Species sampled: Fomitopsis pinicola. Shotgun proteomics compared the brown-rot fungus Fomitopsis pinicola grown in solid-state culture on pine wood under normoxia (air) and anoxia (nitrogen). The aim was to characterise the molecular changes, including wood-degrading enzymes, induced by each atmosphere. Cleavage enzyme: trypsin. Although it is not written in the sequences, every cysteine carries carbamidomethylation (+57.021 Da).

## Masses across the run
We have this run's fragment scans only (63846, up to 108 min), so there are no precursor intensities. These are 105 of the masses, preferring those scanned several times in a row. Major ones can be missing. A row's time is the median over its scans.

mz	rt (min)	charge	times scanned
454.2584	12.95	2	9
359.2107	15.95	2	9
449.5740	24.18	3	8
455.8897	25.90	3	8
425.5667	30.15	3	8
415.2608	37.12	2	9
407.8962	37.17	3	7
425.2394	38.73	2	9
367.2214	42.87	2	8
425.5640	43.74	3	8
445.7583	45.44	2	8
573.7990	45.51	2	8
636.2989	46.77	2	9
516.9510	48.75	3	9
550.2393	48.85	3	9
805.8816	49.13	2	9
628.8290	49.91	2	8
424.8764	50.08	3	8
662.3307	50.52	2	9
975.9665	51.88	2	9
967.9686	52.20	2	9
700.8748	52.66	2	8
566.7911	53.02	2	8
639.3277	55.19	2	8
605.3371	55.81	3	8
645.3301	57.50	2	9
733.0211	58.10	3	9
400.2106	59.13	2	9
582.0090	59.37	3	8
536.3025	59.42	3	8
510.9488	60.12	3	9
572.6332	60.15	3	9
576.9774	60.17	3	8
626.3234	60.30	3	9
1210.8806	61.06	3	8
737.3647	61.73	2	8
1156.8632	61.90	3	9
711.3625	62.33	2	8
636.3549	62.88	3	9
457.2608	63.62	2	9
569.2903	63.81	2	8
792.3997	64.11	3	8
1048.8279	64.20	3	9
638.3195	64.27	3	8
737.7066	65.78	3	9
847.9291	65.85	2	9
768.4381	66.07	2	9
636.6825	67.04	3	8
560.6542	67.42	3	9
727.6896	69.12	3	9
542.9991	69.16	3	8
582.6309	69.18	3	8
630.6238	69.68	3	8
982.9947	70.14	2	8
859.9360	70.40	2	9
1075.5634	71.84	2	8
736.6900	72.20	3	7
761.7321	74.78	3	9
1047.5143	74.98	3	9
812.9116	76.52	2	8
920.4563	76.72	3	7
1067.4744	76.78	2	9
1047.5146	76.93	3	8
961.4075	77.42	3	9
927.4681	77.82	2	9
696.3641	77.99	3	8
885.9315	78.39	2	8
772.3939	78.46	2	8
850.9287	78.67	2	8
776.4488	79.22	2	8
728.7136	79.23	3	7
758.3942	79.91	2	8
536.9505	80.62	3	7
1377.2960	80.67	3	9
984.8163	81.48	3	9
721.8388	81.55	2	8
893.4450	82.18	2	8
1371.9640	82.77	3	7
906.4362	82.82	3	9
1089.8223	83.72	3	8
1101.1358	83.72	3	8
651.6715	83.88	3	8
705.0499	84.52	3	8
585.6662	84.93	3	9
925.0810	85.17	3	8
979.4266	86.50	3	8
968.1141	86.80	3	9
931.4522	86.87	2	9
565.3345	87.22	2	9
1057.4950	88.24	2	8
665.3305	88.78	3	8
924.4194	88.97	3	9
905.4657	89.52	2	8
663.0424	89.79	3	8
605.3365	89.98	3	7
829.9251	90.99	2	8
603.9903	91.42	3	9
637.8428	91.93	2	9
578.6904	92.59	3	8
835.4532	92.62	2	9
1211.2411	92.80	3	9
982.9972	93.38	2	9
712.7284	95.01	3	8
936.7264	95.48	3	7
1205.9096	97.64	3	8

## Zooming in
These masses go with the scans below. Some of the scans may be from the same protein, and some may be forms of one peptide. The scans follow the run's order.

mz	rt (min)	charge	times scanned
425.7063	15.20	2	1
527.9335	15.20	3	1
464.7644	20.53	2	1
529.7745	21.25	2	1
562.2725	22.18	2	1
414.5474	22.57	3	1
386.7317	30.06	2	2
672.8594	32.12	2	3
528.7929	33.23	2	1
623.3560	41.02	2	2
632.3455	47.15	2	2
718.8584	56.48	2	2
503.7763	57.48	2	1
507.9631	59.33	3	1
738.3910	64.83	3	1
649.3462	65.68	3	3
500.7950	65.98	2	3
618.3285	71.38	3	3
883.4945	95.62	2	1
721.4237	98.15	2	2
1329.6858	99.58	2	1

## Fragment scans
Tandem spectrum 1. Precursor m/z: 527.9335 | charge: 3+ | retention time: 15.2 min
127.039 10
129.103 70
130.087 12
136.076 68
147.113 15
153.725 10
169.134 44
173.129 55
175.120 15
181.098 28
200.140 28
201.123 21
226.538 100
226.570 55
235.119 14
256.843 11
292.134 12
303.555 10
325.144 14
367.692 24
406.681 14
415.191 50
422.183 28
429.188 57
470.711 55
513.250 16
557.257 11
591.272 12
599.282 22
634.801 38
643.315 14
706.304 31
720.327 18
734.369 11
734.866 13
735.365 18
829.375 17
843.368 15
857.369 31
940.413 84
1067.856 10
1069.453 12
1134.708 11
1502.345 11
Best candidate: ISIAKEPHDETGER (99%)
Source protein: K Homology domain-containing protein (FOMPIDRAFT_1022091, S8EKQ7, Fomitopsis schrenkii)
Annotation:
940.41: y(8)
470.71: y(8) 2+
173.13: a(2)
634.80: y(11) 2+
706.30: y(6)
181.10: y(3) 2+
422.18: y(7) 2+
599.28: y(10) 2+
201.12: b(2)
735.37: y(13) 2+ 13C
175.12: y(1)
843.37: y(7)
734.87: y(13) 2+
1069.45: y(9)
591.27: y(5)

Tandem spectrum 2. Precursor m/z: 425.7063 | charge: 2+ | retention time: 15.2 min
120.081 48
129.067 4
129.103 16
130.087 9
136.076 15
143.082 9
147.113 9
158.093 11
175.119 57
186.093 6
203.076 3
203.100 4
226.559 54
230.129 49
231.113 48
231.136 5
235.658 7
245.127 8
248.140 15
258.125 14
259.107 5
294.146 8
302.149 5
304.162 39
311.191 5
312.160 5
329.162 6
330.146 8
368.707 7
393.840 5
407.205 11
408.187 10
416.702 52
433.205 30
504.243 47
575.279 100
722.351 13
Best candidate: QFAAEER (99%)
Source protein: 2,3-bisphosphoglycerate-independent phosphoglycerate mutase (FOMPIDRAFT_1024867, S8E343, Fomitopsis schrenkii)
Annotation:
575.28: y(5)
175.12: y(1)
416.70: precursor-H2O 2+
120.08: Imm-F
504.24: y(4)
304.16: y(2)
433.21: y(3)
248.14: a(2)
258.13: b(2)-H2O
722.35: y(6)
158.09: y(1)-NH3
143.08: AA internal
330.15: b(3)-NH3
329.16: b(3)-H2O
259.11: b(2)-NH3

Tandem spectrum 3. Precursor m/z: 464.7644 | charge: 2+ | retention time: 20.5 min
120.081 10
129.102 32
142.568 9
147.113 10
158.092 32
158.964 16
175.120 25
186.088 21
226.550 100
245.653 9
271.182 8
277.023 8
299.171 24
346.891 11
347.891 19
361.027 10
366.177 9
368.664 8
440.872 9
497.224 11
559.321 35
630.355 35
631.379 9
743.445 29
Best candidate: NALAPSTVR (99%)
Source protein: Protein MON2 homolog (FOMPIDRAFT_63021, S8DQ94, Fomitopsis schrenkii)
Annotation:
630.36: y(6)
559.32: y(5)
158.09: a(2)
743.45: y(7)
175.12: y(1)
299.17: b(3)
186.09: b(2)

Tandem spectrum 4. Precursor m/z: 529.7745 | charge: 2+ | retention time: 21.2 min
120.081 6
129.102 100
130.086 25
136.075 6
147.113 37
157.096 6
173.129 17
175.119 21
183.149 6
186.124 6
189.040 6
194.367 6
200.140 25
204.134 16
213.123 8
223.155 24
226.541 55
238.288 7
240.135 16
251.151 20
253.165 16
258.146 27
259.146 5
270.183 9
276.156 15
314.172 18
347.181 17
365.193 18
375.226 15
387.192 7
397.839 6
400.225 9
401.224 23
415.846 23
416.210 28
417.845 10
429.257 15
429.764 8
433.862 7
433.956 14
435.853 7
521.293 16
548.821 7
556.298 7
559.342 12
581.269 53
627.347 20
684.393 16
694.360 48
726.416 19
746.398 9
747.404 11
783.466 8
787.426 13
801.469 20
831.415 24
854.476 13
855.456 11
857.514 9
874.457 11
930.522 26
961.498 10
Best candidate: NLHISTMSR (95%)
Source protein: 2,3-bisphosphoglycerate-independent phosphoglycerate mutase (FOMPIDRAFT_1024867, S8E343, Fomitopsis schrenkii)
Annotation:
581.27: y(5)
694.36: y(6)
416.21: y(7) 2+
200.14: a(2)
831.42: y(7)
175.12: y(1)
365.19: b(3)
347.18: b(3)-H2O

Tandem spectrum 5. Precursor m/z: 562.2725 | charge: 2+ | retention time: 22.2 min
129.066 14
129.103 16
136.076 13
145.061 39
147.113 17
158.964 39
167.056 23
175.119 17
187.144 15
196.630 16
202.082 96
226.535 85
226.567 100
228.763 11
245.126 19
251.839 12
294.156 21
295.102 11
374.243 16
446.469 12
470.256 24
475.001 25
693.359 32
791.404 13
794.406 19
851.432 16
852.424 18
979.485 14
Best candidate: SGGAGTGFDVQK (99%)
Source protein: Developmentally regulated GTP-binding protein (FOMPIDRAFT_1024324, S8E1M0, Fomitopsis schrenkii)
Annotation:
202.08: b(3)
145.06: b(2)
693.36: y(6)
794.41: y(7)
147.11: y(1)
374.24: y(3)
851.43: y(8)
129.10: y(1)-H2O
979.49: y(10)

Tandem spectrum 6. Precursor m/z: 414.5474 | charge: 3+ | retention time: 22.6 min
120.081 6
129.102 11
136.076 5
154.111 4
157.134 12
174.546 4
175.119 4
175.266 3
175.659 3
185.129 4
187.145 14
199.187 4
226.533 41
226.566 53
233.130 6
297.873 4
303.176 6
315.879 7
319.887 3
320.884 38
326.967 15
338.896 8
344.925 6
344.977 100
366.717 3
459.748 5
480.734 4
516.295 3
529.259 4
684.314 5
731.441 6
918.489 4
Best candidate: LAPYLEHDQR (90%)
Source protein: Creatinase/aminopeptidase (FOMPIDRAFT_38540, S8E1H5, Fomitopsis schrenkii)
Annotation:
157.13: a(2)
303.18: y(2)
136.08: Imm-Y
684.31: y(5)
175.12: y(1)
480.73: y(7) 2+
185.13: b(2)
529.26: y(8) 2+

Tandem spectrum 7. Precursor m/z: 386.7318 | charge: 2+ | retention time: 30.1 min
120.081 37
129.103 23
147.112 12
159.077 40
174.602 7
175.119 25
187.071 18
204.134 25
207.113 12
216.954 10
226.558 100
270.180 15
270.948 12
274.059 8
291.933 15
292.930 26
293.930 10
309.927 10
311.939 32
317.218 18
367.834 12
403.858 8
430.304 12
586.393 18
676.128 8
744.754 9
Best candidate: DAGVIIGK (99%)
Source protein: K Homology domain-containing protein (FOMPIDRAFT_1022091, S8EKQ7, Fomitopsis schrenkii)
Annotation:
159.08: a(2)
204.13: y(2)
129.10: y(1)-H2O
317.22: y(3)
586.39: y(6)
187.07: b(2)
270.18: GVI internal
147.11: y(1)
430.30: y(4)

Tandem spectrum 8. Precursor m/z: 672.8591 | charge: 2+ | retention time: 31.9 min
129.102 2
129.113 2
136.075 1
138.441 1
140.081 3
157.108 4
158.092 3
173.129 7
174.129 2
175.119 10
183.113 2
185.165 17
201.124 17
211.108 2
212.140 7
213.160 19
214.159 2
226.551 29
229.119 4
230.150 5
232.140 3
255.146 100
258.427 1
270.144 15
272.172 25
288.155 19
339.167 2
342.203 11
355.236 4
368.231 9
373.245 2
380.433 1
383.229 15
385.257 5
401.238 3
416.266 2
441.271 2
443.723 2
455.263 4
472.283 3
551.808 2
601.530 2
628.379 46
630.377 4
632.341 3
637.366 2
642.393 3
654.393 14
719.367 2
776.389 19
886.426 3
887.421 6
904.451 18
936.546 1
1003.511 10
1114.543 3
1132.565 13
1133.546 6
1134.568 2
Best candidate: IVEVQGSSEAIGR (99%)
Source protein: K Homology domain-containing protein (FOMPIDRAFT_1022091, S8EKQ7, Fomitopsis schrenkii)
Annotation:
776.39: y(8)
213.16: b(2)
904.45: y(9)
185.17: a(2)
1132.57: y(11)
342.20: b(3)
175.12: y(1)
1003.51: y(10)
887.42: y(9)-NH3
157.11: y(1)-H2O
886.43: y(9)-H2O
632.34: y(6)
232.14: y(2)
158.09: y(1)-NH3
1114.54: y(11)-H2O
416.27: y(4)
129.11: Imm-R
441.27: b(4)
719.37: y(7)
443.72: y(9)-H2O 2+

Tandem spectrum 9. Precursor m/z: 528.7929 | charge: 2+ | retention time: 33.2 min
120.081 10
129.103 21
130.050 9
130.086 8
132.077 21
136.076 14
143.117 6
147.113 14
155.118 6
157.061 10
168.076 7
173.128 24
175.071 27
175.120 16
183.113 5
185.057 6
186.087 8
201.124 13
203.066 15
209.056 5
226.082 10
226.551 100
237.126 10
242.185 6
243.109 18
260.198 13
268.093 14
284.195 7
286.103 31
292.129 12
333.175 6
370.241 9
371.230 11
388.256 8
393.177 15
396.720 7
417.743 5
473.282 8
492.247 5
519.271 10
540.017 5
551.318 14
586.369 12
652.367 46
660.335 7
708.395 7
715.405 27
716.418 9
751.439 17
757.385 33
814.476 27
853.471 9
Best candidate: NQVEIQGLR (90%)
Source protein: Creatinase/aminopeptidase (FOMPIDRAFT_38540, S8E1H5, Fomitopsis schrenkii)
Annotation:
814.48: y(7)
715.41: y(6)
243.11: b(2)
175.12: y(1)
586.37: y(5)
226.08: b(2)-NH3
473.28: y(4)

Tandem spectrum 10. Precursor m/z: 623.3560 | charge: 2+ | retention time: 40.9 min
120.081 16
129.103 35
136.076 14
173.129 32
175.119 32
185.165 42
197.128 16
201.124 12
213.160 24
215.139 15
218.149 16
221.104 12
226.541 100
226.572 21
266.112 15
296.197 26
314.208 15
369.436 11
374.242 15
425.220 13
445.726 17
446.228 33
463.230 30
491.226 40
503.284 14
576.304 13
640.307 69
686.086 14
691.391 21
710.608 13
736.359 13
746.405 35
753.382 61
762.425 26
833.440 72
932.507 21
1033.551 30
Best candidate: VLTVSGSVEGVAK (99%)
Source protein: K Homology domain-containing protein (FOMPIDRAFT_1022091, S8EKQ7, Fomitopsis schrenkii)
Annotation:
833.44: y(9)
185.17: a(2)
129.10: y(1)-H2O
746.41: y(8)
1033.55: y(11)
296.20: b(3)-H2O
213.16: b(2)
932.51: y(10)
218.15: y(2)
314.21: b(3)
374.24: y(4)
503.28: y(5)
201.12: y(2)-NH3

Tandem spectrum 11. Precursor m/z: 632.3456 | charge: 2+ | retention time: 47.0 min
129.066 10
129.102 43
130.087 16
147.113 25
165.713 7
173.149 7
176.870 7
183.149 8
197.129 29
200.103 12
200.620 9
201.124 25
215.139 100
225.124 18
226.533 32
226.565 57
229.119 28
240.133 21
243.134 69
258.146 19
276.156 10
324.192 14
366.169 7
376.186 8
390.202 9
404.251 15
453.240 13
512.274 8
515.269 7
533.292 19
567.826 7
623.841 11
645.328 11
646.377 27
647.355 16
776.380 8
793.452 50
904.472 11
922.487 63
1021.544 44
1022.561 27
Best candidate: ELVEFIEKEK (99%)
Source protein: 2,3-bisphosphoglycerate-independent phosphoglycerate mutase (FOMPIDRAFT_1024867, S8E343, Fomitopsis schrenkii)
Annotation:
215.14: a(2)
243.13: b(2)
922.49: y(7)
793.45: y(6)
1021.54: y(8)
129.10: y(1)-H2O
229.12: VE internal
646.38: y(5)
147.11: y(1)
201.12: VE-CO internal
533.29: y(4)
258.15: y(2)-H2O
225.12: b(2)-H2O
130.09: y(1)-NH3
404.25: y(3)
324.19: b(3)-H2O
453.24: b(4)-H2O
904.47: y(7)-H2O
276.16: y(2)
390.20: EFI internal
376.19: VEF internal
567.83: y(9) 2+

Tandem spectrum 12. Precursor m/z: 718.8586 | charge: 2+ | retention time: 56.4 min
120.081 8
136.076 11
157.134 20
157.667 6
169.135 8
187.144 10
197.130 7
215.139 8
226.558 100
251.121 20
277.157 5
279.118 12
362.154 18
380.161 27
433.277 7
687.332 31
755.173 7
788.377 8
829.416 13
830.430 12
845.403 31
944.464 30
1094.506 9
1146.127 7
Best candidate: MFTIVGTPEANEK (99%)
Source protein: K Homology domain-containing protein (FOMPIDRAFT_1022091, S8EKQ7, Fomitopsis schrenkii)
Annotation:
687.33: y(6)
845.40: y(8)
944.46: y(9)
380.16: b(3)
251.12: a(2)
362.15: b(3)-H2O
829.42: b(8)-H2O
279.12: b(2)
187.14: TI-CO internal
120.08: Imm-F
215.14: TI internal
788.38: y(7)
197.13: TI-H2O internal

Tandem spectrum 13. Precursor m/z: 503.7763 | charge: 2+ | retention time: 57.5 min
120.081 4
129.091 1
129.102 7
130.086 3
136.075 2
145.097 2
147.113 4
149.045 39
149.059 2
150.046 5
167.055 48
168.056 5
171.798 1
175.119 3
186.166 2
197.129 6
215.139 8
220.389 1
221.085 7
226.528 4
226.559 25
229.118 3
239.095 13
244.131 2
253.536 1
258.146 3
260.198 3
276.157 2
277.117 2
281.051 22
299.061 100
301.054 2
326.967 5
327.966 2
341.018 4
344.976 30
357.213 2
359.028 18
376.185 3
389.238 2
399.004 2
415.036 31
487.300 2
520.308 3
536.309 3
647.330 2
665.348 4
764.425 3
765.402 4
Compared with scan 11, the neutral mass is about 257.14 Da lighter. Shared peaks include scan 11's y(1) and y(2). Moved by the same mass: scan 11's y(5) to 389.24 (y(3) here), y(6) to 536.31 (y(4) here), y(7) to 665.35 (y(5) here).
Best candidate: ELVEFIEK (90%)
Source protein: 2,3-bisphosphoglycerate-independent phosphoglycerate mutase (FOMPIDRAFT_1024867, S8E343, Fomitopsis schrenkii)
Annotation:
215.14: a(2)
129.10: y(1)-H2O
120.08: Imm-F
147.11: y(1)
665.35: y(5)
764.43: y(6)
536.31: y(4)
130.09: y(1)-NH3
258.15: y(2)-H2O
276.16: y(2)
389.24: y(3)
647.33: y(5)-H2O

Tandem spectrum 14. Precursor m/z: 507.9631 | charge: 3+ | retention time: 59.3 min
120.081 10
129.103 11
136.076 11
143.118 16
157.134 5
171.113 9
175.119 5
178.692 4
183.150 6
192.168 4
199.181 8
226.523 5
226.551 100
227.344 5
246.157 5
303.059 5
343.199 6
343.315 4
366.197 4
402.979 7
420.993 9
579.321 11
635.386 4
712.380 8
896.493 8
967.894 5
Best candidate: AVLAASLAISHIEAR (90%)
Source protein: Ferritin-like domain-containing protein (FOMPIDRAFT_129804, S8FYI6, Fomitopsis schrenkii)
Annotation:
143.12: a(2)
171.11: b(2)
712.38: y(6)
896.49: y(8)
175.12: y(1)
246.16: y(2)

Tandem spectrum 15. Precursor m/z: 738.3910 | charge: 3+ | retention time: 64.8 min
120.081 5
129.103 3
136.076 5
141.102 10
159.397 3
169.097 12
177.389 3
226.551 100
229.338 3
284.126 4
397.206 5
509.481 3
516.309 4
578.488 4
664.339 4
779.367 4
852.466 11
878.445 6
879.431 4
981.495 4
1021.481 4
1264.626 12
Best candidate: APPALDLSALPADEPTTHQLR (60%)
Source protein: Protein MON2 homolog (FOMPIDRAFT_63021, S8DQ94, Fomitopsis schrenkii), if the peptide is right
Annotation:
1264.63: y(11)
169.10: b(2)
852.47: y(7)
141.10: a(2)
397.21: PALD internal
981.50: y(8)
284.13: PAD internal

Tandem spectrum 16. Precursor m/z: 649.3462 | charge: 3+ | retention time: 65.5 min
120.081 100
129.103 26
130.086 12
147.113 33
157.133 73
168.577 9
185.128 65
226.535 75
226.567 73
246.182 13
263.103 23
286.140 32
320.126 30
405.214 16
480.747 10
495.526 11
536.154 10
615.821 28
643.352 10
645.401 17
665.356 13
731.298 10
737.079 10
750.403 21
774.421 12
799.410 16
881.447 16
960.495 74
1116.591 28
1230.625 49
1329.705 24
Best candidate: IAFDGLVNGVGEEGKDVVK (99%)
Source protein: 2,3-bisphosphoglycerate-independent phosphoglycerate mutase (FOMPIDRAFT_1024867, S8E343, Fomitopsis schrenkii)
Annotation:
120.08: Imm-F
960.50: y(9)
157.13: a(2)
185.13: b(2)
1230.63: y(12)
147.11: y(1)
286.14: DGL internal
320.13: FDG internal
1116.59: y(11)
615.82: y(12) 2+
129.10: y(1)-H2O
1329.71: y(13)
263.10: FD internal
750.40: y(15) 2+
645.40: y(6)
799.41: y(16)-NH3 2+
881.45: y(17) 2+
246.18: y(2)
665.36: y(13) 2+
130.09: y(1)-NH3
774.42: y(7)
643.35: precursor-H2O 3+
480.75: y(9) 2+

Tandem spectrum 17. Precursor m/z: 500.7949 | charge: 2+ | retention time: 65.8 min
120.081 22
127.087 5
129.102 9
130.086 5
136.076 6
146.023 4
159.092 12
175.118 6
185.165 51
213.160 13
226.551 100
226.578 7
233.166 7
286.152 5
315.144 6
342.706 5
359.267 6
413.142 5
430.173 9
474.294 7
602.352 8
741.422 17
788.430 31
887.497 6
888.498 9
Best candidate: IVWQDIVK (99%)
Source protein: 2,3-bisphosphoglycerate-independent phosphoglycerate mutase (FOMPIDRAFT_1024867, S8E343, Fomitopsis schrenkii)
Annotation:
185.17: a(2)
788.43: y(6)
213.16: b(2)
159.09: Imm-W
430.17: WQD internal
129.10: y(1)-H2O
602.35: y(5)
474.29: y(4)
887.50: y(7)
359.27: y(3)
130.09: y(1)-NH3

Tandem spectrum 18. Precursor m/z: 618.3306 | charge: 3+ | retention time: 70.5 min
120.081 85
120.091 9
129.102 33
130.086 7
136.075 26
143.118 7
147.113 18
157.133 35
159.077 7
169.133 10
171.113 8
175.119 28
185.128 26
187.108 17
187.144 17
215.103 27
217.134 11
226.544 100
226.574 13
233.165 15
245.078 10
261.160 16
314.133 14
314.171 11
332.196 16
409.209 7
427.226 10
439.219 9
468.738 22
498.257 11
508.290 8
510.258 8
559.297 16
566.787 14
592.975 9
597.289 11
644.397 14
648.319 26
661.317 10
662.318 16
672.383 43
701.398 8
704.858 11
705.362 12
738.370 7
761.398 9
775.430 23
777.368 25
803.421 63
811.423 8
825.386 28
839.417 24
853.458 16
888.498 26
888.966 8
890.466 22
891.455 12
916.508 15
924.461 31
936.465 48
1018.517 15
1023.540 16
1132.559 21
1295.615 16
Best candidate: ALFLLYNQLESEKER (99%)
Source protein: K Homology domain-containing protein (FOMPIDRAFT_1022091, S8EKQ7, Fomitopsis schrenkii)
Annotation:
120.08: Imm-F
157.13: a(2)
175.12: y(1)
136.08: Imm-Y
185.13: b(2)
777.37: y(6)
890.47: y(7)
1132.56: y(9)
332.20: b(3)
1295.62: y(10)
1018.52: y(8)
566.79: y(9) 2+
705.36: y(11) 2+ 13C
704.86: y(11) 2+
761.40: y(12) 2+
Apparently also in the isolation window: ARPAYLMLPTDLAYEK (3+), giving y(1) 147.11, y(3) 439.22, y(4) 510.26, b(5) 559.30, b(6) 672.38, y(6) 738.37, b(7) 803.42, y(7) 839.42, b(8) 916.51, y(8) 936.47

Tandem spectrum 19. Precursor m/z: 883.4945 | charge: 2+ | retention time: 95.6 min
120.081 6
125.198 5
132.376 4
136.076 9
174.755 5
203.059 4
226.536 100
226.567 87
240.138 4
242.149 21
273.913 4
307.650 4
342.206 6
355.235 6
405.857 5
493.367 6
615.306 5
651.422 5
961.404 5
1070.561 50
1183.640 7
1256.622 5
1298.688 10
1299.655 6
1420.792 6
Best candidate: IQLLDLPGIVEGASQGR (90%)
Source protein: Developmentally regulated GTP-binding protein (FOMPIDRAFT_1024324, S8E1M0, Fomitopsis schrenkii)
Annotation:
1070.56: y(11)
242.15: b(2)
1298.69: y(13)
1183.64: y(12)
355.24: b(3)
342.21: LLD internal

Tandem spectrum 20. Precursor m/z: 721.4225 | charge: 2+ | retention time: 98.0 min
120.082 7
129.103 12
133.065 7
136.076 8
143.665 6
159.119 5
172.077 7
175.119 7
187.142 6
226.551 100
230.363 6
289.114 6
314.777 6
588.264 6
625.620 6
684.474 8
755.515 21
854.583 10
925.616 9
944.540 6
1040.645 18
Best candidate: GSSGIDAVAILAVLR (99%)
Source protein: Nudix hydrolase domain-containing protein (FOMPIDRAFT_1029593, S8EF39, Fomitopsis schrenkii)
Annotation:
755.52: y(7)
1040.65: y(10)
854.58: y(8)
925.62: y(9)
684.47: y(6)
175.12: y(1)
588.26: b(7)
289.11: b(4)

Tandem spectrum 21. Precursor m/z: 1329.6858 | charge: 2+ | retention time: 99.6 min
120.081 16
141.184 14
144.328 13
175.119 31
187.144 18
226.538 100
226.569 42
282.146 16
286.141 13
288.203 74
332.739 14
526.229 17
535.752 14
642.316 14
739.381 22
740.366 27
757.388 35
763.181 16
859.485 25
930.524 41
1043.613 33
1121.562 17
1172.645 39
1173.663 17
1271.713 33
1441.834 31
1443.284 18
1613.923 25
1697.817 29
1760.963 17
Best candidate: unidentified

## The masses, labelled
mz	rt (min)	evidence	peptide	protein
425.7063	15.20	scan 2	QFAAEER	2,3-bisphosphoglycerate-independent phosphoglycerate mutase (S8E343)
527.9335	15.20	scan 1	ISIAKEPHDETGER	K Homology domain-containing protein (S8EKQ7)
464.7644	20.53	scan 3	NALAPSTVR	Protein MON2 homolog (S8DQ94)
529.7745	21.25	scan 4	NLHISTMSR	2,3-bisphosphoglycerate-independent phosphoglycerate mutase (S8E343)
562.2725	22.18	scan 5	SGGAGTGFDVQK	Developmentally regulated GTP-binding protein (S8E1M0)
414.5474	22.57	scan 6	LAPYLEHDQR	Creatinase/aminopeptidase (S8E1H5)
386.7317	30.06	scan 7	DAGVIIGK	K Homology domain-containing protein (S8EKQ7)
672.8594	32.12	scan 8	IVEVQGSSEAIGR	K Homology domain-containing protein (S8EKQ7)
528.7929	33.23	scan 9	NQVEIQGLR	Creatinase/aminopeptidase (S8E1H5)
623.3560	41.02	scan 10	VLTVSGSVEGVAK	K Homology domain-containing protein (S8EKQ7)
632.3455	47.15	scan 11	ELVEFIEKEK	2,3-bisphosphoglycerate-independent phosphoglycerate mutase (S8E343)
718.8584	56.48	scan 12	MFTIVGTPEANEK	K Homology domain-containing protein (S8EKQ7)
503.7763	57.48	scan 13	ELVEFIEK	2,3-bisphosphoglycerate-independent phosphoglycerate mutase (S8E343)
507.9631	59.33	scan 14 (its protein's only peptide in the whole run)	AVLAASLAISHIEAR	Ferritin-like domain-containing protein (S8FYI6) (rests on one peptide)
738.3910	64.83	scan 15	APPALDLSALPADEPTTHQLR (uncertain)	Protein MON2 homolog (S8DQ94), if the peptide is right
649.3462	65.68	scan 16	IAFDGLVNGVGEEGKDVVK	2,3-bisphosphoglycerate-independent phosphoglycerate mutase (S8E343)
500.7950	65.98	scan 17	IVWQDIVK	2,3-bisphosphoglycerate-independent phosphoglycerate mutase (S8E343)
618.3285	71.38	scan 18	ALFLLYNQLESEKER	K Homology domain-containing protein (S8EKQ7)
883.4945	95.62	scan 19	IQLLDLPGIVEGASQGR	Developmentally regulated GTP-binding protein (S8E1M0)
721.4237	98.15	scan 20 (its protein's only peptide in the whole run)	GSSGIDAVAILAVLR	Nudix hydrolase domain-containing protein (S8EF39) (rests on one peptide)
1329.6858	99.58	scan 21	not assigned	-

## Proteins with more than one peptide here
- Scans 1, 7, 8, 10, 12 and 18: 6 peptides of K Homology domain-containing protein (FOMPIDRAFT_1022091, S8EKQ7, Fomitopsis schrenkii). These scans cover residues 37-44, 73-85, 158-170 and 270-311 of its 325 residues.
- Scans 2, 4, 11, 13, 16 and 17: 6 peptides of 2,3-bisphosphoglycerate-independent phosphoglycerate mutase (FOMPIDRAFT_1024867, S8E343, Fomitopsis schrenkii). These scans cover residues 78-85, 170-179, 204-222, 286-294 and 348-354 of its 520 residues.
- Scans 5 and 19: 2 peptides of Developmentally regulated GTP-binding protein (FOMPIDRAFT_1024324, S8E1M0, Fomitopsis schrenkii). These scans cover residues 48-59 and 111-127 of its 366 residues.
- Scans 6 and 9: 2 peptides of Creatinase/aminopeptidase (FOMPIDRAFT_38540, S8E1H5, Fomitopsis schrenkii). These scans cover residues 399-407 and 669-678 of its 706 residues.